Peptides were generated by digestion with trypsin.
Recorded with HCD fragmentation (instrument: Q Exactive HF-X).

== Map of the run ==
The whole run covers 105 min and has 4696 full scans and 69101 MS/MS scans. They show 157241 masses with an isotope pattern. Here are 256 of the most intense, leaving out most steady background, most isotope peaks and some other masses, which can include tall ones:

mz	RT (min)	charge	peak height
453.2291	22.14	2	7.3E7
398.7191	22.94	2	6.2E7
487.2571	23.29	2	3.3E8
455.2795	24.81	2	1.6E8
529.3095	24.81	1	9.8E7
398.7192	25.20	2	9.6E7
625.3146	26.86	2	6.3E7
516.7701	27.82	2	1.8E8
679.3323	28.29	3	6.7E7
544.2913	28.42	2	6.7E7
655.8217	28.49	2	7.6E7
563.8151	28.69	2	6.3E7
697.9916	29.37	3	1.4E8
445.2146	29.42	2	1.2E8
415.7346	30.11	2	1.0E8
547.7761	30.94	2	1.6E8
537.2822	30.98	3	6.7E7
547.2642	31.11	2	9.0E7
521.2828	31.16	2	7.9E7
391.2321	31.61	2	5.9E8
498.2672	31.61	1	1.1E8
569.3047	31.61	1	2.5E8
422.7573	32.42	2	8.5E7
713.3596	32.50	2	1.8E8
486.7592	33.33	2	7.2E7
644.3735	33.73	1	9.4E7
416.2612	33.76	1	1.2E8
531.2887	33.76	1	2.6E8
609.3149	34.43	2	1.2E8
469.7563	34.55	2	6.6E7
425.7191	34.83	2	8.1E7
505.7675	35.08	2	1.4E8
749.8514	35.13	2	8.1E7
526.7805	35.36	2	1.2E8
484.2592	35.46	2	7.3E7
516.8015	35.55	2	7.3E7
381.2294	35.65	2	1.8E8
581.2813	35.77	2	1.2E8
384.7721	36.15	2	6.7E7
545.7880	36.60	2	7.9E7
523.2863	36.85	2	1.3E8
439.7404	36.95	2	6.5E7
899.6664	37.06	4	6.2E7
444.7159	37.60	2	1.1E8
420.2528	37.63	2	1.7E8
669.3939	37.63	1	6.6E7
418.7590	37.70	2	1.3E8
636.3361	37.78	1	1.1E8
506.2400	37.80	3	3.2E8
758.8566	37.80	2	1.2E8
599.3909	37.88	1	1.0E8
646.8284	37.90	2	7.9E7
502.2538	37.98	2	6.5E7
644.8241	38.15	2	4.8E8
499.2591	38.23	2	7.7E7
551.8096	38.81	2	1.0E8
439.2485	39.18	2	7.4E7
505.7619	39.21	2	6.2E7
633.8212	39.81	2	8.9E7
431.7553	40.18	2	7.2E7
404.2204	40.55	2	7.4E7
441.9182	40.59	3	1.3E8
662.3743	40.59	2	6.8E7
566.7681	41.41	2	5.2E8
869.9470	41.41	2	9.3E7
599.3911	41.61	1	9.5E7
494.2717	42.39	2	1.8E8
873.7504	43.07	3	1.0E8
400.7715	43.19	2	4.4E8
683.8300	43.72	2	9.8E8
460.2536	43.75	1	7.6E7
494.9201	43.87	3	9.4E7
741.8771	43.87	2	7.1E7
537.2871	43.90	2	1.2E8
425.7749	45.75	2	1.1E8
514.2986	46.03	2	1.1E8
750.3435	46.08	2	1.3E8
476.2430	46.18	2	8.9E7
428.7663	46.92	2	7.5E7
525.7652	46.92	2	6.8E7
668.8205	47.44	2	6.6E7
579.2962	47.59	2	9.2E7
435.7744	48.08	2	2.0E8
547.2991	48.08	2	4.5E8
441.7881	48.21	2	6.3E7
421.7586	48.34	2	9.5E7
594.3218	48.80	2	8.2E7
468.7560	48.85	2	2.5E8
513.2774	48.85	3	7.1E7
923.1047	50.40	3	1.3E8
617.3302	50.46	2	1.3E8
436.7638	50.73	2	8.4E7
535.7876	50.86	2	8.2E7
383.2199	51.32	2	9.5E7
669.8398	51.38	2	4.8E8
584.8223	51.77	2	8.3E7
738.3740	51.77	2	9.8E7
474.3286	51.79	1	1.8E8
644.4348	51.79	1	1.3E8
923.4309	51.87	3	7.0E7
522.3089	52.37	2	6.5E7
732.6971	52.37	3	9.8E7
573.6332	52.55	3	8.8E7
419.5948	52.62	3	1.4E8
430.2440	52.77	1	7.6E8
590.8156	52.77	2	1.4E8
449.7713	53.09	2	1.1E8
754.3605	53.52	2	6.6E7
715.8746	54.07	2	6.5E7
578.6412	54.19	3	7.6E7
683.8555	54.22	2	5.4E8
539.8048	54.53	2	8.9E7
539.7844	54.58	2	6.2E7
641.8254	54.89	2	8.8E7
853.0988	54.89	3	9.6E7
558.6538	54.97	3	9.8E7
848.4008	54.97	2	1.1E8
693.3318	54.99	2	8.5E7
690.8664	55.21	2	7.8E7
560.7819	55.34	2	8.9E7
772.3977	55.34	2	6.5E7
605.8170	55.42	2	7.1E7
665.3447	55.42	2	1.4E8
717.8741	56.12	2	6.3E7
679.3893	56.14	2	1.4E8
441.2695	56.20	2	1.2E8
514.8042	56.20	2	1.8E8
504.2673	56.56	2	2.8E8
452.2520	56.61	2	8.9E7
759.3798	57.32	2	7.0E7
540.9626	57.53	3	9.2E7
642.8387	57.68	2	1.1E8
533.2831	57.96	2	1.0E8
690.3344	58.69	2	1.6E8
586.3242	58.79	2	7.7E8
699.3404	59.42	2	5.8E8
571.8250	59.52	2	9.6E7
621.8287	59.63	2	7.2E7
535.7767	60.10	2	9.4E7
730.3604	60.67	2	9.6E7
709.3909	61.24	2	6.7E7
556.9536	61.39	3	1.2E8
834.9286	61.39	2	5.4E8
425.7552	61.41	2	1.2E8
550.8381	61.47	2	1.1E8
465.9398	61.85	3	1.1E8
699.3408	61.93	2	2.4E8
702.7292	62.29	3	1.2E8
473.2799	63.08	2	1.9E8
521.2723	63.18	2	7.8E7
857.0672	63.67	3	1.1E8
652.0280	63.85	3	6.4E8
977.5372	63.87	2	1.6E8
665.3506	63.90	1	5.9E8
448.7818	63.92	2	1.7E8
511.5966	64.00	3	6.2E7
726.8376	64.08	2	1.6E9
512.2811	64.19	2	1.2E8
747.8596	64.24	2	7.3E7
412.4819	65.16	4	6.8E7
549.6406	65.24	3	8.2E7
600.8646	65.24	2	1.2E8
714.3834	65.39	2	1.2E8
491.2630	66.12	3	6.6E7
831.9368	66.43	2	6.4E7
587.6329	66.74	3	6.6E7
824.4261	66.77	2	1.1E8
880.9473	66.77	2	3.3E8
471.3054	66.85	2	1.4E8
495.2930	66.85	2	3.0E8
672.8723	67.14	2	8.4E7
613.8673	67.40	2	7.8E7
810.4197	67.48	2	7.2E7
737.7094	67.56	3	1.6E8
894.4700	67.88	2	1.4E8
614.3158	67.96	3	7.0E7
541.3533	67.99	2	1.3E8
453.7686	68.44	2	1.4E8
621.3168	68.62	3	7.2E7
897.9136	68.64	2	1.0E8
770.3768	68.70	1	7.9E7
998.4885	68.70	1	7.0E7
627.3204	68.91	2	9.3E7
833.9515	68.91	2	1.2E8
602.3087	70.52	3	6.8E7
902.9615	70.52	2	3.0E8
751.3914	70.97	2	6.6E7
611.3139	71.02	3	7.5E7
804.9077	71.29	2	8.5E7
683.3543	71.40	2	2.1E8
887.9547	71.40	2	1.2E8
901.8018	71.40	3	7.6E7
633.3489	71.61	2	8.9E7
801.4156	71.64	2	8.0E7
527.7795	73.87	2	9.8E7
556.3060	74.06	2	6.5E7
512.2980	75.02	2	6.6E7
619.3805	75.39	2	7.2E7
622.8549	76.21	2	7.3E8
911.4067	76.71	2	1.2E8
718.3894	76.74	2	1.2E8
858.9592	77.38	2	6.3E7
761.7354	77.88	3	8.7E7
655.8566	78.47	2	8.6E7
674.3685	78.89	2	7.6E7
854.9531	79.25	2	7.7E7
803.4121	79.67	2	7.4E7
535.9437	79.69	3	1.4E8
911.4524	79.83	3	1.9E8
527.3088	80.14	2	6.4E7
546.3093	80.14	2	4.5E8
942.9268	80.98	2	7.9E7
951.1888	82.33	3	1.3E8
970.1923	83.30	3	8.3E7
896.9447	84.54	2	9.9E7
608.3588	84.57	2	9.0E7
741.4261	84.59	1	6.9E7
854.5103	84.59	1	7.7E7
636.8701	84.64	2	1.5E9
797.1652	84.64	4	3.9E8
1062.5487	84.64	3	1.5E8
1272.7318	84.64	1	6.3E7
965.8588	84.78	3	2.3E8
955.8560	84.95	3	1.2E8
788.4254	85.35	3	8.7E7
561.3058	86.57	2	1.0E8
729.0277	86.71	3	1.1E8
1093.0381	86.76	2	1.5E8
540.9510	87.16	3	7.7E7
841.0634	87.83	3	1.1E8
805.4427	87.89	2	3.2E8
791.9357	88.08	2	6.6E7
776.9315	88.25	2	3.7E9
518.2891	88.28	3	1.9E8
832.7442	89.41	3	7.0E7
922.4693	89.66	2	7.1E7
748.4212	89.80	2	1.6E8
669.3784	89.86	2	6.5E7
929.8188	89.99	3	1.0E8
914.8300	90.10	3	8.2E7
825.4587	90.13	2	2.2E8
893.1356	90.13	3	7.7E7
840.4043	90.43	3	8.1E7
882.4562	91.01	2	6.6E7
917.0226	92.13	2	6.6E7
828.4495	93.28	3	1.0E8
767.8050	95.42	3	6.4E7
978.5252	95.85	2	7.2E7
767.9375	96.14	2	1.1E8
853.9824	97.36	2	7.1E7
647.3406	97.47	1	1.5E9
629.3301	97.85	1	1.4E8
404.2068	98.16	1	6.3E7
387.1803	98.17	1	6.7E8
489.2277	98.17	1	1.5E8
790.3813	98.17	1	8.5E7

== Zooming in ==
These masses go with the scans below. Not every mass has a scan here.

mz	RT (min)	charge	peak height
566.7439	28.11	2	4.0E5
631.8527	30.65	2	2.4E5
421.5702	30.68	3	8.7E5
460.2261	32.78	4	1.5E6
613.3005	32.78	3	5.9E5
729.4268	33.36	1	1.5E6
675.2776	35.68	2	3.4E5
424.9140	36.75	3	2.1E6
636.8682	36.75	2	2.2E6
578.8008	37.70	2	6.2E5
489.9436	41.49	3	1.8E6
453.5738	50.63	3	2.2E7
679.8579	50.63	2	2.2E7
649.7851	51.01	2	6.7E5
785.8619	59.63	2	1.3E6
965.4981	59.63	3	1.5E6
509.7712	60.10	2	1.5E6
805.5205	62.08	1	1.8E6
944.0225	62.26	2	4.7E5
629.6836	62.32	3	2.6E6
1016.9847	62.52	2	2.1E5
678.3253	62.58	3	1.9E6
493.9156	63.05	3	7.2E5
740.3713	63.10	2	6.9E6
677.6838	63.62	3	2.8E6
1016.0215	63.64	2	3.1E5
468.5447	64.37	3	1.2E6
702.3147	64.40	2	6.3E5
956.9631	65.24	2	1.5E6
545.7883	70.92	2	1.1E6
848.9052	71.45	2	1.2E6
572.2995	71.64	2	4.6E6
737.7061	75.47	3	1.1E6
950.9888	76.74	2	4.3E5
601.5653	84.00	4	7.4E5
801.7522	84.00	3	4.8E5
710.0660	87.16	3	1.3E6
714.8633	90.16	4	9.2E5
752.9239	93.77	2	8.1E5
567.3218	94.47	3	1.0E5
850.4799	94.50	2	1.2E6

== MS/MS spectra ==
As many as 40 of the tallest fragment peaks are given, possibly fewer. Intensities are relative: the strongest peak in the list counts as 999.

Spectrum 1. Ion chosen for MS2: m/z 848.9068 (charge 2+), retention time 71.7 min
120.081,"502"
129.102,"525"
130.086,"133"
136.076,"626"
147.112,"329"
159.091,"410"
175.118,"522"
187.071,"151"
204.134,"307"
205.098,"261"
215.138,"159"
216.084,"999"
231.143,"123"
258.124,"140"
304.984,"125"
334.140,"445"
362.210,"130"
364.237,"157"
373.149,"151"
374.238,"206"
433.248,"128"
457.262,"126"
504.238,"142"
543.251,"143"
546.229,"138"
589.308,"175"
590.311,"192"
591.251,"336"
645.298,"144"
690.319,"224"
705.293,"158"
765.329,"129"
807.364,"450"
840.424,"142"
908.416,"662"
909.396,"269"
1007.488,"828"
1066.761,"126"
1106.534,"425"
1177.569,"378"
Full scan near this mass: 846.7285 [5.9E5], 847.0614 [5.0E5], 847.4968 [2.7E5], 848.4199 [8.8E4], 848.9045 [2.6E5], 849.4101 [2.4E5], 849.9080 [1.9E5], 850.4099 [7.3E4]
Sequence: FGEWAVVTGC[+57.0215]TDGIGK - 0.99
Explained peaks:
m/z 120.08: imm(F)
m/z 129.10: y1-H2O
m/z 130.09: y1-NH3
m/z 147.11: y1
m/z 159.09: imm(W)
m/z 187.07: int(GE)
m/z 204.13: y2
m/z 205.10: b2
m/z 258.12: int(WA)
m/z 334.14: b3
m/z 373.15: int(GEW)
m/z 374.24: y4
m/z 504.24: y10 2+
m/z 589.31: y12 2+
m/z 590.31: y6
m/z 591.25: b5
m/z 690.32: b6
m/z 807.36: y8
m/z 908.42: y9
m/z 1007.49: y10
m/z 1106.53: y11
m/z 1177.57: y12

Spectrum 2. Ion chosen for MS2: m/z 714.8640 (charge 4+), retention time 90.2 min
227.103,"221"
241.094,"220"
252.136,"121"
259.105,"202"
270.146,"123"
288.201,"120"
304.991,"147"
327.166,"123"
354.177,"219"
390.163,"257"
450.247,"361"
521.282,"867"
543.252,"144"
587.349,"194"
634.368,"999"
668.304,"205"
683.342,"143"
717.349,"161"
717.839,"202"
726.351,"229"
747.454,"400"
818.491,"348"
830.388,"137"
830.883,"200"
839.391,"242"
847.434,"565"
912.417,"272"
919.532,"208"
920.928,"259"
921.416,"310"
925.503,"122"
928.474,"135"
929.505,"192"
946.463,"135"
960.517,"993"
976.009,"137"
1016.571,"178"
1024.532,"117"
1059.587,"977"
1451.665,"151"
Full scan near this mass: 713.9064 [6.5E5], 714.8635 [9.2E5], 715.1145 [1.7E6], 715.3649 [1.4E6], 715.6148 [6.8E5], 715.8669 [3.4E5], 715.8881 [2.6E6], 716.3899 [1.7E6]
Sequence: QFHFTVWPDHGVPEYPTAILAFQR - 0.90
Explained peaks:
m/z 227.10: int(PE)
m/z 252.14: int(PTA-H2O)
m/z 259.11: b2-NH3
m/z 270.15: int(PTA)
m/z 390.16: int(PEY)
m/z 450.25: y3
m/z 521.28: y4
m/z 634.37: y5
m/z 668.30: b11-NH3 2+
m/z 717.35: b12-H2O 2+
m/z 717.84: b12-NH3 2+
m/z 726.35: b12 2+
m/z 747.45: y6
m/z 818.49: y7
m/z 830.39: b14-H2O 2+
m/z 830.88: b14-NH3 2+
m/z 839.39: b14 2+
m/z 912.42: b15-NH3 2+
m/z 919.53: y8
m/z 920.93: b15 2+
m/z 946.46: b7
m/z 1016.57: y9
m/z 1451.67: b12

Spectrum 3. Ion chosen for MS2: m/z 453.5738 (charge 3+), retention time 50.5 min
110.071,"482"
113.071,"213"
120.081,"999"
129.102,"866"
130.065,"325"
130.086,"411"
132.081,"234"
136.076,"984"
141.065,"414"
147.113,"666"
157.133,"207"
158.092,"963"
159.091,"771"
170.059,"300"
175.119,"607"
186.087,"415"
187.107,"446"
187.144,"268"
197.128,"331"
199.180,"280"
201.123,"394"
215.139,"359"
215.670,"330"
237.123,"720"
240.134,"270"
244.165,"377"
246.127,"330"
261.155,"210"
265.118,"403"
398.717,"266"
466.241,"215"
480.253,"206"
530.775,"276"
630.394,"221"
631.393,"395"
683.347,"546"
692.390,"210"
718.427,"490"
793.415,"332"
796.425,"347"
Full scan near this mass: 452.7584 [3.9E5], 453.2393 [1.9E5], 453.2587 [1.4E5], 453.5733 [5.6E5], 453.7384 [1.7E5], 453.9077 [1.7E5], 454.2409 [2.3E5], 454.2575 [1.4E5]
Sequence: NALTYIGHDINK - 0.99
Explained peaks:
m/z 110.07: imm(H)
m/z 129.10: y1-H2O
m/z 130.09: y1-NH3
m/z 136.08: imm(Y)
m/z 147.11: y1
m/z 158.09: a2
m/z 186.09: b2
m/z 261.16: y2
m/z 398.72: y7 2+
m/z 480.25: y8 2+
m/z 530.78: y9 2+
m/z 683.35: y6
m/z 796.43: y7

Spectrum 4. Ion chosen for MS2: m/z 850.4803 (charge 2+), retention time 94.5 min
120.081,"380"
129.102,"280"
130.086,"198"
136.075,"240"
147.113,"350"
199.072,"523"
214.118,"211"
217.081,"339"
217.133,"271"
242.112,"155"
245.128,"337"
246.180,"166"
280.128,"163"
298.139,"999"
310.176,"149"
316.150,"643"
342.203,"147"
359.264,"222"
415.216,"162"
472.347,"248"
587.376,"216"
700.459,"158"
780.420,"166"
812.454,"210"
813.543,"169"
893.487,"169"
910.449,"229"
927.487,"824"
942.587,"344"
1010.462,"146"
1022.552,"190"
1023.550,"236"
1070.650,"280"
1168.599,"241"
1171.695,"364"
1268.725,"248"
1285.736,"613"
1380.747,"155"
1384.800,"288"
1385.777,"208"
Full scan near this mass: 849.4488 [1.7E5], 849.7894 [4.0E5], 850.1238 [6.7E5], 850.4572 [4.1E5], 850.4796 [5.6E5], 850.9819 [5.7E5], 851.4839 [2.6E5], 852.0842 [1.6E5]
Sequence: ESVVNTQELLDLLVK - 0.99
Explained peaks:
m/z 129.10: y1-H2O
m/z 130.09: y1-NH3
m/z 147.11: y1
m/z 199.07: b2-H2O
m/z 214.12: int(VN)
m/z 217.08: b2
m/z 246.18: y2
m/z 298.14: b3-H2O
m/z 316.15: b3
m/z 342.20: int(LLD)
m/z 359.26: y3
m/z 415.22: b4
m/z 472.35: y4
m/z 587.38: y5
m/z 700.46: y6
m/z 813.54: y7
m/z 942.59: y8
m/z 1070.65: y9
m/z 1171.70: y10
m/z 1285.74: y11
m/z 1384.80: y12

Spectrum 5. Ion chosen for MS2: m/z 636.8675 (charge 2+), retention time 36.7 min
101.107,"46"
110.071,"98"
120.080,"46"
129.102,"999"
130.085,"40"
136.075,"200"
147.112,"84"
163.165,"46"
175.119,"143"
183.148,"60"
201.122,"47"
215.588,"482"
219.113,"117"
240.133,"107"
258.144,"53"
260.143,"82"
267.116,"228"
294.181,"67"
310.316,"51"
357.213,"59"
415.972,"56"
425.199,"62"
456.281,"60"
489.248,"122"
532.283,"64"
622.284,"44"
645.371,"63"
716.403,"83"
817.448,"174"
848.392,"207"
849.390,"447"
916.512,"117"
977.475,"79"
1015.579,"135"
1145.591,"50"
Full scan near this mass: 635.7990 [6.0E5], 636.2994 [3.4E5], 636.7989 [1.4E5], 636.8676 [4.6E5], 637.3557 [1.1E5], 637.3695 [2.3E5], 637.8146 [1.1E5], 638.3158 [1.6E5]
Sequence: EKVVTAIATQGR - 0.98
Explained peaks:
m/z 101.11: imm(K)
m/z 175.12: y1
m/z 240.13: b2-H2O
m/z 258.14: b2
m/z 357.21: b3
m/z 456.28: b4
m/z 532.28: y5
m/z 645.37: y6
m/z 716.40: y7
m/z 817.45: y8
m/z 916.51: y9
m/z 1015.58: y10

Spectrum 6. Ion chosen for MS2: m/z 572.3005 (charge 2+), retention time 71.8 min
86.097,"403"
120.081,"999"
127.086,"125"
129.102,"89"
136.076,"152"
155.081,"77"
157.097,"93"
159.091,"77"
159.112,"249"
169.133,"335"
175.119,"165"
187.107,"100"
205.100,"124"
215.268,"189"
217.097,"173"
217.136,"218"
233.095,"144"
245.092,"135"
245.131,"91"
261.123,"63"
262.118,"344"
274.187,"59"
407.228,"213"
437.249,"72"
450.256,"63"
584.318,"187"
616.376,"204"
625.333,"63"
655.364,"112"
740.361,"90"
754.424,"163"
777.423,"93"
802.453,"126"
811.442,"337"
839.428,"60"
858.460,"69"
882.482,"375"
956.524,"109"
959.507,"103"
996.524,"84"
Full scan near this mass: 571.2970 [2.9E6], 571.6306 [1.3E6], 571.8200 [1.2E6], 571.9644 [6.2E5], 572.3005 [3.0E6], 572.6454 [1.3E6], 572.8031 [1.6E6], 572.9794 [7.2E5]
Sequence: FNAGGLFYVR - 0.99
Explained peaks:
m/z 86.10: imm(L/I)
m/z 120.08: imm(F)
m/z 136.08: imm(Y)
m/z 175.12: y1
m/z 245.09: b2-NH3
m/z 262.12: b2
m/z 274.19: y2
m/z 437.25: y3
m/z 584.32: y4
m/z 754.42: y6
m/z 811.44: y7
m/z 882.48: y8
m/z 996.52: y9
Probable second peptide in the scan: LLHDQLGVVDFAPYK (3+, m/z 572.31): y3 407.23, y5 625.33, y6 740.36, b7 777.42, y7 839.43

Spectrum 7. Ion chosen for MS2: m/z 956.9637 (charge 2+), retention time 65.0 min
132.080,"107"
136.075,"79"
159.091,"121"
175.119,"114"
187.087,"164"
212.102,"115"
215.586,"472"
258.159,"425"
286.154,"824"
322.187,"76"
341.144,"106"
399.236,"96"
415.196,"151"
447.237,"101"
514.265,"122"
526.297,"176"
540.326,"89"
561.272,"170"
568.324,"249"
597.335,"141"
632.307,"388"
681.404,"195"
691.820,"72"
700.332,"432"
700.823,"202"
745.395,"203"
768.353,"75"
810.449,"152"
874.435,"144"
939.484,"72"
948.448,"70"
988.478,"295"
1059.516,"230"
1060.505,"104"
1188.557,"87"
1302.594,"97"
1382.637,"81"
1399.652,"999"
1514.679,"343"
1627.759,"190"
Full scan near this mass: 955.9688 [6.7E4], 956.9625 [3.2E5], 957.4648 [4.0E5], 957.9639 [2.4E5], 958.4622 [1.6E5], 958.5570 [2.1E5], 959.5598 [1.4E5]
Sequence: VWLDPNEANEIANANSR - 0.99
Explained peaks:
m/z 159.09: imm(W)
m/z 175.12: y1
m/z 212.10: int(PN)
m/z 258.16: a2
m/z 286.15: b2
m/z 341.14: int(PNE)
m/z 399.24: b3
m/z 415.20: int(WLD)
m/z 514.27: b4
m/z 561.27: y5
m/z 632.31: y6
m/z 691.82: y13-NH3 2+
m/z 700.33: y13 2+
m/z 745.40: y7
m/z 874.44: y8
m/z 948.45: p-NH3 2+
m/z 988.48: y9
m/z 1059.52: y10
m/z 1188.56: y11
m/z 1302.59: y12
m/z 1382.64: y13-NH3
m/z 1399.65: y13
m/z 1514.68: y14
m/z 1627.76: y15

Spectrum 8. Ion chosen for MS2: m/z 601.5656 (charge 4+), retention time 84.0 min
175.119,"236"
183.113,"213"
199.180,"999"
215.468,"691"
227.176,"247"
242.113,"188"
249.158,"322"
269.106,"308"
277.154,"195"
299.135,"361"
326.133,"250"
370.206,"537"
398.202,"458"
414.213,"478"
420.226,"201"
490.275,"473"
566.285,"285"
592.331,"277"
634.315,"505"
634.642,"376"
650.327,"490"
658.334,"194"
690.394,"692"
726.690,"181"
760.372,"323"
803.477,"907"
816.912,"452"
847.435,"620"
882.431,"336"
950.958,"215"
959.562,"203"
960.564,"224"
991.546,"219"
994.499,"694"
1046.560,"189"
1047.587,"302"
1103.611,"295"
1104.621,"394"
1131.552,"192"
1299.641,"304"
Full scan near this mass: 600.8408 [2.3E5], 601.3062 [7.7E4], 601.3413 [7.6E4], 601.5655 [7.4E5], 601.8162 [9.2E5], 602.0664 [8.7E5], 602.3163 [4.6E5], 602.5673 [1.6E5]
Sequence: LLYIHMLGYPAHFGQLEC[+57.0215]LK - 0.99
Explained peaks:
m/z 199.18: a2
m/z 227.18: b2
m/z 249.16: int(LY-CO)
m/z 269.11: int(HM)
m/z 277.15: int(LY)
m/z 414.21: int(YIH)
m/z 420.23: y3
m/z 566.29: y9 2+
m/z 592.33: b10-H2O 2+
m/z 634.32: y16 3+
m/z 650.33: y11 2+
m/z 760.37: y13 2+
m/z 816.91: y14 2+
m/z 847.44: y7
m/z 882.43: y15 2+
m/z 950.96: y16 2+
m/z 994.50: y8
m/z 1131.55: y9
m/z 1299.64: y11

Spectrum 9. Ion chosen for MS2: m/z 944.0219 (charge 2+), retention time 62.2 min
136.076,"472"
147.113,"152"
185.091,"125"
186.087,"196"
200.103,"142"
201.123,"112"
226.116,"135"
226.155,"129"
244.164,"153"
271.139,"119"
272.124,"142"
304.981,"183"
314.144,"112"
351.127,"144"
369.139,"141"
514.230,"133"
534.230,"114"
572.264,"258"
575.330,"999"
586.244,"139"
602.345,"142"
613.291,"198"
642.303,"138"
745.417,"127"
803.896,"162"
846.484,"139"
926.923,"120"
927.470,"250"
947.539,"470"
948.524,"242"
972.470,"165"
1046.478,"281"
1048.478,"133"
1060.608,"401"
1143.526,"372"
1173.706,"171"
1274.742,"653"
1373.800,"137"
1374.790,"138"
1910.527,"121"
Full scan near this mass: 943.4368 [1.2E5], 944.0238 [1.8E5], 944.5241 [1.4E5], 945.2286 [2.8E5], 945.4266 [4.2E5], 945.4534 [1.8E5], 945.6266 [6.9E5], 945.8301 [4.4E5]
Sequence: EAAQNVTLITTGLPPHPK - 0.99
Explained peaks:
m/z 147.11: y1
m/z 200.10: int(AQ)
m/z 201.12: int(VT)
m/z 226.16: y2-H2O
m/z 244.16: y2
m/z 271.14: int(AAQ)
m/z 272.12: b3
m/z 314.14: int(AQN)
m/z 514.23: b5
m/z 575.33: y5
m/z 613.29: b6
m/z 846.48: y8
m/z 947.54: y9
m/z 1060.61: y10
m/z 1173.71: y11
m/z 1274.74: y12
m/z 1373.80: y13

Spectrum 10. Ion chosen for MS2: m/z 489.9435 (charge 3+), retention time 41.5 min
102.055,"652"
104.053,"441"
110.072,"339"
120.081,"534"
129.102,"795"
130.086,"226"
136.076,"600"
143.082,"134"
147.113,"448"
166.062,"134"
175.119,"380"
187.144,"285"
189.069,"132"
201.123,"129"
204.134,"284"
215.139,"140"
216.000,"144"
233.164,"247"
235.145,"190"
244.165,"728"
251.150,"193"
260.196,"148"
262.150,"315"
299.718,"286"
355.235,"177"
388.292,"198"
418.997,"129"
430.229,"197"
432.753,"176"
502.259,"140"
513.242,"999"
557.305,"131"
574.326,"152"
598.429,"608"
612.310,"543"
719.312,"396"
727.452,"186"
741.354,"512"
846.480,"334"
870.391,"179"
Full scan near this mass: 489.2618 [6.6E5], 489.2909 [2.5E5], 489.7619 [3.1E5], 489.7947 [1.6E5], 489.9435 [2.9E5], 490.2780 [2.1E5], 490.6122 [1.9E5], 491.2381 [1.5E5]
Sequence: RPGSDVEEPIKLK - 0.99
Explained peaks:
m/z 102.06: imm(E)
m/z 129.10: y1-H2O
m/z 130.09: y1-NH3
m/z 147.11: y1
m/z 260.20: y2
m/z 299.72: y5 2+
m/z 355.24: y6-H2O 2+
m/z 388.29: y3
m/z 513.24: b5
m/z 598.43: y5
m/z 612.31: b6
m/z 741.35: b7
m/z 870.39: b8

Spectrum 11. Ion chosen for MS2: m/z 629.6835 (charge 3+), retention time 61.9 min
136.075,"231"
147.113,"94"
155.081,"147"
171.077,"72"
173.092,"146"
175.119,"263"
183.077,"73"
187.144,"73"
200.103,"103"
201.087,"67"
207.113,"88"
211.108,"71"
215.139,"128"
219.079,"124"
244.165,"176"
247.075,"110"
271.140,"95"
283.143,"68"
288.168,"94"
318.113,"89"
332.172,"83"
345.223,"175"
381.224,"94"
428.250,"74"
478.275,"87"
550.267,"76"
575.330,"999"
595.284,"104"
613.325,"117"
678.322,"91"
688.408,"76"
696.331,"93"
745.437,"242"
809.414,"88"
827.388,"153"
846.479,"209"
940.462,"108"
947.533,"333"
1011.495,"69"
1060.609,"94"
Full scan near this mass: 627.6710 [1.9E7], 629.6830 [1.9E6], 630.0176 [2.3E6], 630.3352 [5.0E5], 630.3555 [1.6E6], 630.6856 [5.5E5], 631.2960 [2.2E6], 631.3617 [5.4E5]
The same neutral mass as scan 9, in a different charge state and at about the same time. Shared peaks include scan 9's y1, y2, y5, y8, y9 and y10.
Sequence: EAAQNVTLITTGLPPHPK - 0.99
Explained peaks:
m/z 147.11: y1
m/z 173.09: a2
m/z 183.08: b2-H2O
m/z 187.14: int(TL-CO)
m/z 200.10: int(AQ)
m/z 201.09: b2
m/z 215.14: int(TL)
m/z 244.17: y2
m/z 271.14: int(AAQ)
m/z 288.17: y5 2+
m/z 332.17: int(PPH)
m/z 381.22: y3
m/z 428.25: int(NVTL)
m/z 478.28: y4
m/z 575.33: y5
m/z 595.28: b6-H2O
m/z 688.41: y6
m/z 696.33: b7-H2O
m/z 745.44: y7
m/z 809.41: b8-H2O
m/z 846.48: y8
m/z 947.53: y9
m/z 1060.61: y10

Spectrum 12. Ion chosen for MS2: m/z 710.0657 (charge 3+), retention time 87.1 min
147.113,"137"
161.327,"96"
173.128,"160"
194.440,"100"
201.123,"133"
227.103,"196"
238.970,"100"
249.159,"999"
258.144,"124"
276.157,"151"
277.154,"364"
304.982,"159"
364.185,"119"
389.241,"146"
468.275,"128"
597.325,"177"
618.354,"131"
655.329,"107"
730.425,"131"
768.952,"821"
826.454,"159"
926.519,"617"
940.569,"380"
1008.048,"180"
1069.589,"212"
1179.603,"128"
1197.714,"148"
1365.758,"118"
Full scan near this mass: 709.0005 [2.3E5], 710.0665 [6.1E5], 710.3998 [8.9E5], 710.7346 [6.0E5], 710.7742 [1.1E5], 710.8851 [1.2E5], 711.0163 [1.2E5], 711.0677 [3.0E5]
Sequence: LYSLDPELKEPLVE[+14.0157]VIEK - 0.85
Explained peaks:
m/z 147.11: y1
m/z 173.13: int(SL-CO)
m/z 201.12: int(SL)
m/z 227.10: int(PE)
m/z 249.16: a2
m/z 258.14: y2-H2O
m/z 276.16: y2
m/z 277.15: b2
m/z 364.19: b3
m/z 389.24: y3
m/z 597.33: int(PELKE)
m/z 730.43: y6
m/z 768.95: y13 2+
m/z 826.45: y14 2+
m/z 926.52: y16 2+
m/z 940.57: y8
m/z 1008.05: y17 2+
m/z 1197.71: y10

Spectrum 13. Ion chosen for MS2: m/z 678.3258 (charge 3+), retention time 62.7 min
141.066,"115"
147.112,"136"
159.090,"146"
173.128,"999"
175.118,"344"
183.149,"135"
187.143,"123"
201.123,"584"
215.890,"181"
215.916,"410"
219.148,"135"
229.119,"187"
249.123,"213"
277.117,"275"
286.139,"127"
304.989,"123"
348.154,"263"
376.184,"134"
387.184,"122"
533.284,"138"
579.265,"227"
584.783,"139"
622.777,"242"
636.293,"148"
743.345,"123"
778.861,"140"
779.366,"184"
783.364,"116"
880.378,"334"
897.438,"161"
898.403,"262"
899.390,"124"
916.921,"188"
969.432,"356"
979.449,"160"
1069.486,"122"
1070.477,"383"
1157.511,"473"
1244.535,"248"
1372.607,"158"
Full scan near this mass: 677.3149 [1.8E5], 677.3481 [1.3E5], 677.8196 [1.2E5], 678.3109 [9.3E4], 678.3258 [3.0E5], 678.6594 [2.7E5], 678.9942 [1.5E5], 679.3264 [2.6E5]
Sequence: TVFEALQSPTC[+57.0215]HENMIR - 0.99
Explained peaks:
m/z 173.13: a2
m/z 175.12: y1
m/z 201.12: b2
m/z 249.12: int(FE-CO)
m/z 277.12: int(FE)
m/z 286.14: int(SPT)
m/z 348.15: int(FEA)
m/z 376.18: int(VFE)
m/z 533.28: y4
m/z 579.27: y9 2+
m/z 622.78: y10 2+
m/z 743.35: y12 2+
m/z 778.86: y13 2+
m/z 779.37: y13 2+ isotope
m/z 916.92: y15 2+
m/z 1157.51: y9
m/z 1244.54: y10
m/z 1372.61: y11

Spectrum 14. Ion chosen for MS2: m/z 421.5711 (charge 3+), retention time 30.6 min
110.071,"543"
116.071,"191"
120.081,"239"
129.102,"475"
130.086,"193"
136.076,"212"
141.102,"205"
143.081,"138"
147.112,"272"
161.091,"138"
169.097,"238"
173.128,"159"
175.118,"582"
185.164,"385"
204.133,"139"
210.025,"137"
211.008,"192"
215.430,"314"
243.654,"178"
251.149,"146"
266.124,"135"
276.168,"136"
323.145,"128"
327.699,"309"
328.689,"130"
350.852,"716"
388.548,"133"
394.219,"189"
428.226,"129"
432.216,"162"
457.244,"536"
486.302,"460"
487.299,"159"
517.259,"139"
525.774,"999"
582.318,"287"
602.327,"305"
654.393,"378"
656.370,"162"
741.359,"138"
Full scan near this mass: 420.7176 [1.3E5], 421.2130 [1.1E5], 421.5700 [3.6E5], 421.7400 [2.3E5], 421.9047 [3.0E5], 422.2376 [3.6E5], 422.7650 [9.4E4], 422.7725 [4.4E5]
Sequence: VLHLRPDQER - 0.99
Explained peaks:
m/z 110.07: imm(H)
m/z 175.12: y1
m/z 185.16: a2
m/z 350.85: y8 3+
m/z 388.55: y9 3+
m/z 432.22: y3
m/z 457.24: y7 2+
m/z 517.26: y8-NH3 2+
m/z 525.77: y8 2+
m/z 582.32: y9 2+

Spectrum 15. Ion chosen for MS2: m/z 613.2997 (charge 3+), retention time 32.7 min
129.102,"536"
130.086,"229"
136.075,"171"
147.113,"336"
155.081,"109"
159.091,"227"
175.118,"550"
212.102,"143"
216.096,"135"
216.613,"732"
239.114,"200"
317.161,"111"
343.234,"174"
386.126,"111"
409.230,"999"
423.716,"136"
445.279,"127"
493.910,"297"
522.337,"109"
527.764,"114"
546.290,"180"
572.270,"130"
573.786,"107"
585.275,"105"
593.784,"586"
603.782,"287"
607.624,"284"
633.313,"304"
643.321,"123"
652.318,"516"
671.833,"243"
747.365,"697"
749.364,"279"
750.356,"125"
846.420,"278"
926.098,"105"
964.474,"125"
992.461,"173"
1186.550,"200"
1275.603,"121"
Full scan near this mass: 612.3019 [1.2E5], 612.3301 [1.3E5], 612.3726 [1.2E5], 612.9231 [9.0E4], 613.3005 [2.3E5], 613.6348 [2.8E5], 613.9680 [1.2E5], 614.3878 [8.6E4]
Sequence: WATHGVPNEVNSHPHR - 0.99
Explained peaks:
m/z 159.09: imm(W)
m/z 175.12: y1
m/z 212.10: int(PN)
m/z 239.11: int(TH)
m/z 317.16: y5 2+
m/z 409.23: y3
m/z 423.72: y7 2+
m/z 493.91: y13 3+
m/z 546.29: y4
m/z 585.28: y10-NH3 2+
m/z 593.78: y10 2+
m/z 607.62: p-NH3 3+
m/z 633.31: y5
m/z 643.32: y11 2+
m/z 652.32: b6
m/z 671.83: y12 2+
m/z 747.37: y6
m/z 749.36: b7
m/z 846.42: y7
m/z 992.46: b9
m/z 1186.55: y10

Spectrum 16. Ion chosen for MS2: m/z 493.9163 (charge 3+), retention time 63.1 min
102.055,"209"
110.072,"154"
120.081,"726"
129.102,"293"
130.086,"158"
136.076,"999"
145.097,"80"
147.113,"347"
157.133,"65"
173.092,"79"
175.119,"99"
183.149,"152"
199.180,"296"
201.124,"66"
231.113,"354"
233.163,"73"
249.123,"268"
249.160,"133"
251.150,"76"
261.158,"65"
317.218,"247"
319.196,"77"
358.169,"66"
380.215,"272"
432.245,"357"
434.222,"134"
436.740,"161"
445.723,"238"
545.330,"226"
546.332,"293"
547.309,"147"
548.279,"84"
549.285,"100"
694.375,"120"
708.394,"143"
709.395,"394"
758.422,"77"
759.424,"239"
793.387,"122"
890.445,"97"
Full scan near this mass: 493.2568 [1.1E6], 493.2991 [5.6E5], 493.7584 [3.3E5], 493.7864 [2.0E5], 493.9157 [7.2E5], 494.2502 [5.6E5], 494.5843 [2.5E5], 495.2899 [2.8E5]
Sequence: TAANVEEAFIDTAK - 0.99
Explained peaks:
m/z 102.06: imm(E)
m/z 120.08: imm(F)
m/z 129.10: y1-H2O
m/z 130.09: y1-NH3
m/z 145.10: a2
m/z 147.11: y1
m/z 173.09: b2
m/z 201.12: y2-NH3
m/z 319.20: y3
m/z 358.17: b4
m/z 434.22: y4
m/z 547.31: y5
m/z 694.38: y6

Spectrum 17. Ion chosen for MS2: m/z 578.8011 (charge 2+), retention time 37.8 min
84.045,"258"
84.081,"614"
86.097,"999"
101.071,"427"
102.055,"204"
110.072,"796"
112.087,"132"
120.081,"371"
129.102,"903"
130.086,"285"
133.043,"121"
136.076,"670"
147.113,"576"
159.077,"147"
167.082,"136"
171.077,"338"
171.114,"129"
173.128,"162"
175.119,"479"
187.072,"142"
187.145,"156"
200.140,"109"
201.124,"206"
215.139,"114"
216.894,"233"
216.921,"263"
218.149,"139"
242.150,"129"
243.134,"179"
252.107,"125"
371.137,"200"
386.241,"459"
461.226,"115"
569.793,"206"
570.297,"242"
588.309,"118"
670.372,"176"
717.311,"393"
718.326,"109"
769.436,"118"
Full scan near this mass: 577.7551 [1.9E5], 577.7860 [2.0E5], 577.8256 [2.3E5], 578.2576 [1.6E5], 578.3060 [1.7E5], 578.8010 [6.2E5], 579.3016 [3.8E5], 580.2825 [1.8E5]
Sequence: QMQVFHPAAK - 0.90
Explained peaks:
m/z 84.05: imm(Q-NH3)
m/z 84.08: imm(K-NH3)
m/z 101.07: a1
m/z 110.07: imm(H)
m/z 120.08: imm(F)
m/z 129.10: y1-H2O
m/z 130.09: y1-NH3
m/z 147.11: y1
m/z 200.14: y2-H2O
m/z 201.12: y2-NH3
m/z 218.15: y2
m/z 371.14: b3-NH3
m/z 386.24: y4
m/z 461.23: b8-H2O 2+
m/z 569.79: p-H2O 2+
m/z 570.30: p-H2O 2+ isotope
m/z 670.37: y6
m/z 769.44: y7

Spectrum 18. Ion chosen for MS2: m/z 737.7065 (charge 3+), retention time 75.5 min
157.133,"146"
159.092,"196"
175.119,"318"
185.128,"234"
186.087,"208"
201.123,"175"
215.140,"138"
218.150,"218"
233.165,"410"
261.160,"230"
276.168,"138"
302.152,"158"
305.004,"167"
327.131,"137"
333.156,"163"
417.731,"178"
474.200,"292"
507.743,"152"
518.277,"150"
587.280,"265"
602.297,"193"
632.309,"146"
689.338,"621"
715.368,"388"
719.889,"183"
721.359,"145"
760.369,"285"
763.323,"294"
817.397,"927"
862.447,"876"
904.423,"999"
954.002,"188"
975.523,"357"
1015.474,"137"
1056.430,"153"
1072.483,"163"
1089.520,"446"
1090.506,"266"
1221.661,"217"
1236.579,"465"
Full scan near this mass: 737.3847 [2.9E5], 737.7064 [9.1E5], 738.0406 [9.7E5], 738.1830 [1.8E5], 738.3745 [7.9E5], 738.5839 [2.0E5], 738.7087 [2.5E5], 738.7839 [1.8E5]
Sequence: IFKPDNFIFGQSGAGNNWAK - 0.99
Explained peaks:
m/z 159.09: imm(W)
m/z 186.09: int(GQ)
m/z 201.12: y2-NH3
m/z 218.15: y2
m/z 233.17: a2
m/z 261.16: b2
m/z 327.13: int(PDN)
m/z 333.16: int(FGQ)
m/z 474.20: int(PDNF)
m/z 507.74: y10-H2O 2+
m/z 518.28: y4
m/z 587.28: int(PDNFI)
m/z 632.31: y5
m/z 689.34: y6
m/z 715.37: b6
m/z 760.37: y7
m/z 817.40: y8
m/z 862.45: b7
m/z 904.42: y9
m/z 975.52: b8
m/z 1015.47: y10-NH3
m/z 1072.48: y11-NH3
m/z 1089.52: y11
m/z 1236.58: y12

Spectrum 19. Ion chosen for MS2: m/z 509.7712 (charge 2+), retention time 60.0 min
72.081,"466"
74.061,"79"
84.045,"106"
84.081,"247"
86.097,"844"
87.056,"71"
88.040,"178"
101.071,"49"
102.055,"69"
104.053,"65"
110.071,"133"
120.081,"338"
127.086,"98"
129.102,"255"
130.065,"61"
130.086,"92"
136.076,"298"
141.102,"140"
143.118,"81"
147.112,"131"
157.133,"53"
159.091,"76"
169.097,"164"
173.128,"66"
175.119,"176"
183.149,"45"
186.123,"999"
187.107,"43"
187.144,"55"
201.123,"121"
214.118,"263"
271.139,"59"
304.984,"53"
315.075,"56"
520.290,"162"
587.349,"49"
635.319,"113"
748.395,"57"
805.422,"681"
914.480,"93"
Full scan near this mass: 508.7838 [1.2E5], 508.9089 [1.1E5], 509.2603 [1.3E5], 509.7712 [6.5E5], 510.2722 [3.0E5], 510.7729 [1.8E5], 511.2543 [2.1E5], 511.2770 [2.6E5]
Sequence: NVGLDTIMR - 0.99
Explained peaks:
m/z 72.08: imm(V)
m/z 74.06: imm(T)
m/z 86.10: imm(L/I)
m/z 87.06: a1
m/z 88.04: imm(D)
m/z 104.05: imm(M)
m/z 175.12: y1
m/z 186.12: a2
m/z 214.12: b2
m/z 271.14: b3
m/z 520.29: y4
m/z 635.32: y5
m/z 748.40: y6
m/z 805.42: y7

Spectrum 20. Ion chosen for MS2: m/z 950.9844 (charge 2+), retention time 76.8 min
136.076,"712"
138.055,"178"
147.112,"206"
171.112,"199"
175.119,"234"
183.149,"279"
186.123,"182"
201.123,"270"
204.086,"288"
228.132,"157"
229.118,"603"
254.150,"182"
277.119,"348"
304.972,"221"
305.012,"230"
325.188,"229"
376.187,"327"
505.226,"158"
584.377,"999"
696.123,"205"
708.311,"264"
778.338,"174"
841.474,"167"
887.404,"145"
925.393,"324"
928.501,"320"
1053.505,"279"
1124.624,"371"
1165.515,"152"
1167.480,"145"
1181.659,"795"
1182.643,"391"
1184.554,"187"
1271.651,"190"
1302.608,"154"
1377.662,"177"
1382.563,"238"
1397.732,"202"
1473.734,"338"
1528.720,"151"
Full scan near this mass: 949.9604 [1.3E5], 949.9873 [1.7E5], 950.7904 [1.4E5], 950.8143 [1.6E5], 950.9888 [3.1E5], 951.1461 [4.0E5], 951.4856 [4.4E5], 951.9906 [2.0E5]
Sequence: DLFESQGPVSAADPNLLK - 0.99
Explained peaks:
m/z 147.11: y1
m/z 201.12: a2
m/z 228.13: int(NL)
m/z 229.12: b2
m/z 254.15: int(GPV)
m/z 277.12: int(FE)
m/z 325.19: int(PNL)
m/z 376.19: b3
m/z 505.23: b4
m/z 584.38: y5
m/z 841.47: y8
m/z 928.50: y9
m/z 1124.62: y11
m/z 1181.66: y12
m/z 1184.55: b12-H2O
m/z 1528.72: b15

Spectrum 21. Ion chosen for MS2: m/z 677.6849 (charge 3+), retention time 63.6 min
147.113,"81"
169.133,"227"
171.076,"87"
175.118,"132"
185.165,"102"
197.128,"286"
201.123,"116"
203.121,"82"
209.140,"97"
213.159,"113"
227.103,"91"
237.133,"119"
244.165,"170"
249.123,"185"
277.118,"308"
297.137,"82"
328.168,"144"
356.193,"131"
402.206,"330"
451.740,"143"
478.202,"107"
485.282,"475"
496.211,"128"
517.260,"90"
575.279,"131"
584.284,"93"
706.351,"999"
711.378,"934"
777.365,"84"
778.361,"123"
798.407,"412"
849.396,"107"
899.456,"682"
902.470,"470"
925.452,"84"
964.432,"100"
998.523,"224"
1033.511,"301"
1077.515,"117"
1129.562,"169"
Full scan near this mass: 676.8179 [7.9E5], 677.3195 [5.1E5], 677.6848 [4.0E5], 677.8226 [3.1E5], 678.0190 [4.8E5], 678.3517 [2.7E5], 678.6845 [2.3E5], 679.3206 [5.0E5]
Sequence: HVN[+0.9840]GSPIPVMVTSPEPVNR - 0.95
Explained peaks:
m/z 169.13: int(PV-CO)
m/z 175.12: y1
m/z 197.13: int(PV)
m/z 201.12: int(VT)
m/z 209.14: a2
m/z 227.10: int(PE)
m/z 237.13: b2
m/z 297.14: b6 2+
m/z 328.17: int(PVM)
m/z 356.19: y6 2+
m/z 402.21: b8 2+
m/z 451.74: b9 2+
m/z 478.20: b5-H2O
m/z 485.28: y4
m/z 496.21: b5
m/z 517.26: b10 2+
m/z 706.35: b7
m/z 711.38: y6
m/z 798.41: y7
m/z 899.46: y8
m/z 902.47: b9
m/z 998.52: y9
m/z 1033.51: b10
m/z 1129.56: y10

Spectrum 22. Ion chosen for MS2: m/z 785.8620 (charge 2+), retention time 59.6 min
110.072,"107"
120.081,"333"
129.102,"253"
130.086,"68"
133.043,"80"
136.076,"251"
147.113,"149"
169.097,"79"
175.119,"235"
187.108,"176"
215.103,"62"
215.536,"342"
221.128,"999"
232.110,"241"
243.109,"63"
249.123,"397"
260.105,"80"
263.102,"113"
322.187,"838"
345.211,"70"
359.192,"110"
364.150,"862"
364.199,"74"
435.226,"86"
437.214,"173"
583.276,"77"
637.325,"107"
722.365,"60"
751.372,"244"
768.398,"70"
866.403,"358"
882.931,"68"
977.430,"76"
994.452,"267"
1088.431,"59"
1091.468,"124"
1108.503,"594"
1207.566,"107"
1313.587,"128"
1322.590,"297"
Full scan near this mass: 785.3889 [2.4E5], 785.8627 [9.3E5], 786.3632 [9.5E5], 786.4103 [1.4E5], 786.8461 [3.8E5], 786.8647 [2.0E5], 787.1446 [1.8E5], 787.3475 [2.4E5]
Sequence: TFDVNQDNSIDFR - 0.99
Explained peaks:
m/z 120.08: imm(F)
m/z 175.12: y1
m/z 187.11: int(DV-CO)
m/z 215.10: int(DV)
m/z 221.13: a2
m/z 243.11: int(NQ)
m/z 249.12: b2
m/z 263.10: int(FD)
m/z 322.19: y2
m/z 364.15: b3
m/z 437.21: y3
m/z 637.33: y5
m/z 751.37: y6
m/z 866.40: y7
m/z 977.43: y8-NH3
m/z 994.45: y8
m/z 1091.47: y9-NH3
m/z 1108.50: y9
m/z 1207.57: y10
m/z 1322.59: y11

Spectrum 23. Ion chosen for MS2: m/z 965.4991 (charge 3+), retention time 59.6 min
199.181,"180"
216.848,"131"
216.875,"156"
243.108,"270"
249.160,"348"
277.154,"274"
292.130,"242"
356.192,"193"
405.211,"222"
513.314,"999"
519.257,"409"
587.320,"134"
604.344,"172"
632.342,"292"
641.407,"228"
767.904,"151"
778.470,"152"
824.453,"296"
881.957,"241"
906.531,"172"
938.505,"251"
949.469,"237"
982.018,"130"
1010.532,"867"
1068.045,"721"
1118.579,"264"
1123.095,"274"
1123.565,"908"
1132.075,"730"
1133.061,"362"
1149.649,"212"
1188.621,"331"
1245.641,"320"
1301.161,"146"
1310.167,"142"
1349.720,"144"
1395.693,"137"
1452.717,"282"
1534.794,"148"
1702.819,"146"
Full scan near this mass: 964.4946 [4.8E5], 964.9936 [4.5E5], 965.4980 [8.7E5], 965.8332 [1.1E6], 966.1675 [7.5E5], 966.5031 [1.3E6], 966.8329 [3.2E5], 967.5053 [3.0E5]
Sequence: IYQNIQDGSLDLNAAESGVQHKPLAGR - 0.99
Explained peaks:
m/z 243.11: int(QN)
m/z 249.16: a2
m/z 277.15: b2
m/z 292.13: int(YQ)
m/z 356.19: int(QNI)
m/z 405.21: b3
m/z 513.31: y5
m/z 519.26: b4
m/z 604.34: a5
m/z 632.34: b5
m/z 641.41: y6
m/z 767.90: y15 2+
m/z 778.47: y7
m/z 824.45: y16 2+
m/z 881.96: y17 2+
m/z 906.53: y8
m/z 938.51: y18 2+
m/z 982.02: y19 2+
m/z 1010.53: y20 2+
m/z 1068.05: y21 2+
m/z 1123.57: y22-NH3 2+
m/z 1132.08: y22 2+
m/z 1149.65: y11
m/z 1188.62: y23 2+
m/z 1245.64: y24 2+
m/z 1301.16: y25-NH3 2+
m/z 1349.72: y13
m/z 1534.79: y15

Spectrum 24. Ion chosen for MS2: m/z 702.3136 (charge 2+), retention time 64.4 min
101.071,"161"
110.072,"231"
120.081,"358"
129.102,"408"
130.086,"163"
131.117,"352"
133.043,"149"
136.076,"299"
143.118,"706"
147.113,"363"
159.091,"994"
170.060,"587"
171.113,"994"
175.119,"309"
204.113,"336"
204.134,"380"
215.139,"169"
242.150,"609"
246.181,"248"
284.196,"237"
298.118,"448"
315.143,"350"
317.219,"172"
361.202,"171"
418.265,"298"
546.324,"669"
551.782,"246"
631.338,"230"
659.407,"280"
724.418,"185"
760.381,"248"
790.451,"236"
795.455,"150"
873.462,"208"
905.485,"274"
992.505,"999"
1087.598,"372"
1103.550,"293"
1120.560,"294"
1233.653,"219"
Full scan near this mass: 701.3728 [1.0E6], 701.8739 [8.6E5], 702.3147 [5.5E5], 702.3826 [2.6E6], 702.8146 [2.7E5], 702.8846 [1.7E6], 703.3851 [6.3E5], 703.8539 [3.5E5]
Sequence: C[+57.0215]SDDMAHLIWR - 0.90
Explained peaks:
m/z 110.07: imm(H)
m/z 133.04: a1
m/z 159.09: imm(W)
m/z 175.12: y1
m/z 361.20: y2
m/z 724.42: y5
m/z 795.46: y6

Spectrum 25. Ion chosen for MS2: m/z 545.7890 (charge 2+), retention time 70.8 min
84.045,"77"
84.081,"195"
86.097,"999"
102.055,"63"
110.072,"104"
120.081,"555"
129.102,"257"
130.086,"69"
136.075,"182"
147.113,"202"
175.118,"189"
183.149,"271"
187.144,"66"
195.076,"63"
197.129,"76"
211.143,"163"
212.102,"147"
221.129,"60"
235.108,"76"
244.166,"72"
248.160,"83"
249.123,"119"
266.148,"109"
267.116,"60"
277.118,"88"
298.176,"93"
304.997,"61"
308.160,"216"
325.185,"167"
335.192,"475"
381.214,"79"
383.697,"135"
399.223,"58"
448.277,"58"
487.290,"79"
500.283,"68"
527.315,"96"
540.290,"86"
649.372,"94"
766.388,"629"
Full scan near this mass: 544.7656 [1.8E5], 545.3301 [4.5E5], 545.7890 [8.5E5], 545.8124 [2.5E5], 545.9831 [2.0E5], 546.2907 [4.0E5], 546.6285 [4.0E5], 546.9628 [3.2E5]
Sequence: NPLPEFFAR - 0.50
Explained peaks:
m/z 84.05: imm(E-H2O)
m/z 86.10: imm(L/I)
m/z 102.06: imm(E)
m/z 120.08: imm(F)
m/z 175.12: y1
m/z 183.15: int(PL-CO)
m/z 195.08: b2-NH3
m/z 211.14: int(PL)
m/z 212.10: b2
m/z 249.12: int(EF-CO)
m/z 277.12: int(EF)
m/z 308.16: b3-NH3
m/z 325.19: b3
m/z 383.70: y6 2+
m/z 540.29: y4
m/z 766.39: y6

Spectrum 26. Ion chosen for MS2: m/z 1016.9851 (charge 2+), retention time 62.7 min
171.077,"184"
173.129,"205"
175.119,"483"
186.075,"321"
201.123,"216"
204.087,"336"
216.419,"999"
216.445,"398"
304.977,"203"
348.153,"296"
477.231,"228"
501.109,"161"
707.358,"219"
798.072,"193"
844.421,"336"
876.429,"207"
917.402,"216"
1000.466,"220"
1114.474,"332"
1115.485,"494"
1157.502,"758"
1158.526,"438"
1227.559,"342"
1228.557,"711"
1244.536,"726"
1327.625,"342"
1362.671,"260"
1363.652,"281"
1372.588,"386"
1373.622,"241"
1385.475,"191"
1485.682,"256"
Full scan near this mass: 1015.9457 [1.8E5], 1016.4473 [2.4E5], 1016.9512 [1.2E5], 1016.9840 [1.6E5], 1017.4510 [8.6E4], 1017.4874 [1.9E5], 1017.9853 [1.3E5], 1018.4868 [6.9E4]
Same neutral mass as scan 13, in a different charge state and at about the same time. Shared peaks include scan 13's b2, y1, y9, y10 and y11.
Sequence: TVFEALQSPTC[+57.0215]HENMIR - 0.90
Explained peaks:
m/z 173.13: a2
m/z 175.12: y1
m/z 201.12: b2
m/z 348.15: int(FEA)
m/z 477.23: b4
m/z 876.43: b8
m/z 1157.50: y9
m/z 1244.54: y10
m/z 1372.59: y11
m/z 1485.68: y12

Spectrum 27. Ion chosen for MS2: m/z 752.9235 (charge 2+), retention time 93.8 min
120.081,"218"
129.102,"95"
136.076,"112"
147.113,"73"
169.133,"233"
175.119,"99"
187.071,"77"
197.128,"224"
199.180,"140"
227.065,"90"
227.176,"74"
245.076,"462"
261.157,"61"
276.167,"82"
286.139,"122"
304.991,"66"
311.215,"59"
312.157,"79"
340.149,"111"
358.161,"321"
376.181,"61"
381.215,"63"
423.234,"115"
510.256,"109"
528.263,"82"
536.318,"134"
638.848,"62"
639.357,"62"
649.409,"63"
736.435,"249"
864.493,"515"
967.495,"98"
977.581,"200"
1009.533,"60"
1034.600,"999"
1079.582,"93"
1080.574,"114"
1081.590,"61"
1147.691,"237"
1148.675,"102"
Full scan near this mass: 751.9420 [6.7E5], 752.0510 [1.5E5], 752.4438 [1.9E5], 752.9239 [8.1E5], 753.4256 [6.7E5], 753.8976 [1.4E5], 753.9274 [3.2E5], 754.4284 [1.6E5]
Sequence: EDLLGIQSLLFTR - 0.99
Explained peaks:
m/z 120.08: imm(F)
m/z 175.12: y1
m/z 199.18: int(LL-CO)
m/z 227.07: b2-H2O
m/z 227.18: int(LL)
m/z 245.08: b2
m/z 276.17: y2
m/z 340.15: b3-H2O
m/z 358.16: b3
m/z 423.23: y3
m/z 510.26: b5-H2O
m/z 528.26: b5
m/z 536.32: y4
m/z 649.41: y5
m/z 736.44: y6
m/z 864.49: y7
m/z 977.58: y8
m/z 1034.60: y9
m/z 1147.69: y10

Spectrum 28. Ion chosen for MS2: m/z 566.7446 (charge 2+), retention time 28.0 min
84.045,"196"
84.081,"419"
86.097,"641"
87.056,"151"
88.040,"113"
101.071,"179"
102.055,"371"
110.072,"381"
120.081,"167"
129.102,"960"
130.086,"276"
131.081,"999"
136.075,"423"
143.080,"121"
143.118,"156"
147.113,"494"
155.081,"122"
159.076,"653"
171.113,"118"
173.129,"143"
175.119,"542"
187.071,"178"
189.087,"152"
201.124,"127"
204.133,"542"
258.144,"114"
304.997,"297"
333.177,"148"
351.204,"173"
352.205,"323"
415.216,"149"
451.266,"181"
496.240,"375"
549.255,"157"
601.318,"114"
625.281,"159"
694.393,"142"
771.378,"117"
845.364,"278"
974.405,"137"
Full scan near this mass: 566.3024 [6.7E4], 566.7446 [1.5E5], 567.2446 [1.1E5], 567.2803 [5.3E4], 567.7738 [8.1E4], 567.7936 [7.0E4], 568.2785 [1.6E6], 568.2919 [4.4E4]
Sequence: SAEGYEYEGK - 0.99
Explained peaks:
m/z 84.05: imm(E-H2O)
m/z 84.08: imm(K-NH3)
m/z 102.06: imm(E)
m/z 129.10: y1-H2O
m/z 130.09: y1-NH3
m/z 131.08: a2
m/z 136.08: imm(Y)
m/z 147.11: y1
m/z 159.08: b2
m/z 204.13: y2
m/z 333.18: y3
m/z 496.24: y4
m/z 625.28: y5
m/z 845.36: y7
m/z 974.41: y8

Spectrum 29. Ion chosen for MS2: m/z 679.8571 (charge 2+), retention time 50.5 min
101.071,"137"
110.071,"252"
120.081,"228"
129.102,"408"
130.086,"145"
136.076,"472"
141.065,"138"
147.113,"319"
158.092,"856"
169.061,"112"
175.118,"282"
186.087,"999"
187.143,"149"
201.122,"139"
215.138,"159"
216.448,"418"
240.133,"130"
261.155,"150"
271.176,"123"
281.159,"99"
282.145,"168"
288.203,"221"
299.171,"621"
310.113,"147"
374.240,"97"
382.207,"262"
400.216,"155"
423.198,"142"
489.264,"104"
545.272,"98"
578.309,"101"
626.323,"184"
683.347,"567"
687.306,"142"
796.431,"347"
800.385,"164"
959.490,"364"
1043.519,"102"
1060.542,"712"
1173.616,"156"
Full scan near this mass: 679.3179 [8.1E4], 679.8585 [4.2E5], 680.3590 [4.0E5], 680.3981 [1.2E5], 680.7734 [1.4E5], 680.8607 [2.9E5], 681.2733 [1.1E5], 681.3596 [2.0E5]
Same neutral mass as scan 3, at another charge and at about the same time. The peaks in common include scan 3's b2, y1, y2, y6 and y7.
Sequence: NALTYIGHDINK - 0.99
Explained peaks:
m/z 110.07: imm(H)
m/z 129.10: y1-H2O
m/z 130.09: y1-NH3
m/z 136.08: imm(Y)
m/z 147.11: y1
m/z 158.09: a2
m/z 169.06: b2-NH3
m/z 186.09: b2
m/z 187.14: int(LT-CO)
m/z 215.14: int(LT)
m/z 261.16: y2
m/z 271.18: a3
m/z 281.16: b3-H2O
m/z 282.15: b3-NH3
m/z 299.17: b3
m/z 310.11: int(GHD)
m/z 374.24: y3
m/z 382.21: b4-H2O
m/z 400.22: b4
m/z 423.20: int(IGHD)
m/z 489.26: y4
m/z 545.27: b5-H2O
m/z 578.31: y10-H2O 2+
m/z 626.32: y5
m/z 683.35: y6
m/z 796.43: y7
m/z 959.49: y8
m/z 1043.52: y9-NH3
m/z 1060.54: y9
m/z 1173.62: y10

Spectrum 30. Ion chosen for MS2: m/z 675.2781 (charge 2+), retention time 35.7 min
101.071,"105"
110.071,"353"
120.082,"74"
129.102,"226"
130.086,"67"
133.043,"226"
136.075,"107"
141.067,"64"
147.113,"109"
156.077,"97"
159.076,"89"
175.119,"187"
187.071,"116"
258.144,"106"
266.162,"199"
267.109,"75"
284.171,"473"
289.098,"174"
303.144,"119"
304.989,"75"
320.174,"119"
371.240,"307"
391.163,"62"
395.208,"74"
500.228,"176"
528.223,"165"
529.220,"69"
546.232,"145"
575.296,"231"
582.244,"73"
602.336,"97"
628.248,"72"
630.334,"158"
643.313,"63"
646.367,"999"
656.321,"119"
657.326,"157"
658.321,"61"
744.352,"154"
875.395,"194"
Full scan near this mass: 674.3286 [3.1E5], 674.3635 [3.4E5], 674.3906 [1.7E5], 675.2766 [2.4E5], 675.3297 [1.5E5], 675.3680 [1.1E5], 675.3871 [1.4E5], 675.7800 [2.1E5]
Sequence: GEC[+57.0215]QMEEDPVR - 0.99
Explained peaks:
m/z 101.07: imm(Q)
m/z 133.04: imm(C(cam))
m/z 159.08: a2
m/z 175.12: y1
m/z 187.07: b2
m/z 371.24: y3
m/z 582.24: y9 2+
m/z 744.35: y6
m/z 875.40: y7

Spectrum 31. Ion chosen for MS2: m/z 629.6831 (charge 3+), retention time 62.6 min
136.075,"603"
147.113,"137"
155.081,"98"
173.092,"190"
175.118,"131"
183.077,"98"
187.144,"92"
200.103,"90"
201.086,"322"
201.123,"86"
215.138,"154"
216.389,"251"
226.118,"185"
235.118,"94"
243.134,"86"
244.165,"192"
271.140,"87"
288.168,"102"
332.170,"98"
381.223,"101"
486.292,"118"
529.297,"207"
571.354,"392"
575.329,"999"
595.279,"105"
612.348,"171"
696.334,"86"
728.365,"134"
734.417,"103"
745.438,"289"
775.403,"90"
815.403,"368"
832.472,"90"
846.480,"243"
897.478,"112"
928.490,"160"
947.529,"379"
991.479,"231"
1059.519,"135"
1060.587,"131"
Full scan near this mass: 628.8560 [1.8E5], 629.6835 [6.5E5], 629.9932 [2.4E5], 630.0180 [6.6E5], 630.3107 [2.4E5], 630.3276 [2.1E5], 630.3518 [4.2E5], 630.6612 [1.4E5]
Same precursor as scan 11. Shared peaks include scan 11's y1, y2, y3, y5, y5 2+, y7, y8 and y9.
Sequence: EAAQNVTLITTGLPPHPK - 0.90
Explained peaks:
m/z 147.11: y1
m/z 173.09: a2
m/z 183.08: b2-H2O
m/z 187.14: int(TL-CO)
m/z 200.10: int(AQ)
m/z 201.09: b2
m/z 201.12: int(VT)
m/z 215.14: int(TL)
m/z 235.12: int(PH)
m/z 244.17: y2
m/z 271.14: int(AAQ)
m/z 288.17: y5 2+
m/z 332.17: int(PPH)
m/z 381.22: y3
m/z 575.33: y5
m/z 595.28: b6-H2O
m/z 696.33: b7-H2O
m/z 745.44: y7
m/z 846.48: y8
m/z 947.53: y9

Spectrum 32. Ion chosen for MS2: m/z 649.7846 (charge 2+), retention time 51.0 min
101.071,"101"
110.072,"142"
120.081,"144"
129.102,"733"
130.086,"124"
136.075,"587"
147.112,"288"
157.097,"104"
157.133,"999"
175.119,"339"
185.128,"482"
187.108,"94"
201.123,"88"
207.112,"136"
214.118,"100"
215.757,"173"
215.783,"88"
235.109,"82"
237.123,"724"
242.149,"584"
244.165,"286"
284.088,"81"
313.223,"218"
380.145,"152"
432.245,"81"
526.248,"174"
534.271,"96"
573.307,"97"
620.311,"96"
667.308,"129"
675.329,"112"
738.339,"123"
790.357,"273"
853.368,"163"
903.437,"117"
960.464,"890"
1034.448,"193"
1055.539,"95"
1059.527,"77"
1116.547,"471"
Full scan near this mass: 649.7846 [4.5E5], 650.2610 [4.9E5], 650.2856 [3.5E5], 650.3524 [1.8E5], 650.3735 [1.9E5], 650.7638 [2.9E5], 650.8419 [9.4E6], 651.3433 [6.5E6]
Sequence: TYDMYVTYDK - 0.90
Explained peaks:
m/z 129.10: y1-H2O
m/z 130.09: y1-NH3
m/z 136.08: imm(Y)
m/z 147.11: y1
m/z 237.12: a2
m/z 380.15: b3
m/z 526.25: y4
m/z 1034.45: y8

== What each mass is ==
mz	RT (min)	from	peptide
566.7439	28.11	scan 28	SAEGYEYEGK
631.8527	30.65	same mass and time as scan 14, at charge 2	VLHLRPDQER
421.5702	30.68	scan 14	VLHLRPDQER
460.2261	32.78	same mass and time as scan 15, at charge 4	WATHGVPNEVNSHPHR
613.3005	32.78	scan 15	WATHGVPNEVNSHPHR
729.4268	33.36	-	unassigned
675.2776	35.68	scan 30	GEC[+57.0215]QMEEDPVR
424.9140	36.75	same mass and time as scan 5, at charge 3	EKVVTAIATQGR
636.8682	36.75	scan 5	EKVVTAIATQGR
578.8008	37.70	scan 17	QMQVFHPAAK
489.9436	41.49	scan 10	RPGSDVEEPIKLK
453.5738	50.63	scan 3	NALTYIGHDINK
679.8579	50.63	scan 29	NALTYIGHDINK
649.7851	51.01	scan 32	TYDMYVTYDK
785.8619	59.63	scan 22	TFDVNQDNSIDFR
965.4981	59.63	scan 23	IYQNIQDGSLDLNAAESGVQHKPLAGR
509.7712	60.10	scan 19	NVGLDTIMR
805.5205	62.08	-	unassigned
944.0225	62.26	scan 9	EAAQNVTLITTGLPPHPK
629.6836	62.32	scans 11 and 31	EAAQNVTLITTGLPPHPK
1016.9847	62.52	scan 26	TVFEALQSPTC[+57.0215]HENMIR
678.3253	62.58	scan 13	TVFEALQSPTC[+57.0215]HENMIR
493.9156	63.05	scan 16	TAANVEEAFIDTAK
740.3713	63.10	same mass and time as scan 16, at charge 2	TAANVEEAFIDTAK
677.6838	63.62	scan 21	HVN[+0.9840]GSPIPVMVTSPEPVNR
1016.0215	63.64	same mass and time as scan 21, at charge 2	HVN[+0.9840]GSPIPVMVTSPEPVNR
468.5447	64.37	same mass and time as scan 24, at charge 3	C[+57.0215]SDDMAHLIWR
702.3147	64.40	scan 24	C[+57.0215]SDDMAHLIWR
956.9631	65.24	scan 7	VWLDPNEANEIANANSR
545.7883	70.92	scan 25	NPLPEFFAR (uncertain)
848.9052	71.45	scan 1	FGEWAVVTGC[+57.0215]TDGIGK
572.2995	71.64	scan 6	FNAGGLFYVR
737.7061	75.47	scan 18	IFKPDNFIFGQSGAGNNWAK
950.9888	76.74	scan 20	DLFESQGPVSAADPNLLK
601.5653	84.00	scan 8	LLYIHMLGYPAHFGQLEC[+57.0215]LK
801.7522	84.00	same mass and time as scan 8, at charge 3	LLYIHMLGYPAHFGQLEC[+57.0215]LK
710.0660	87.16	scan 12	LYSLDPELKEPLVE[+14.0157]VIEK
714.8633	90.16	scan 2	QFHFTVWPDHGVPEYPTAILAFQR
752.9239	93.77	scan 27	EDLLGIQSLLFTR
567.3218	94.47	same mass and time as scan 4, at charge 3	ESVVNTQELLDLLVK
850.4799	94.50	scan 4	ESVVNTQELLDLLVK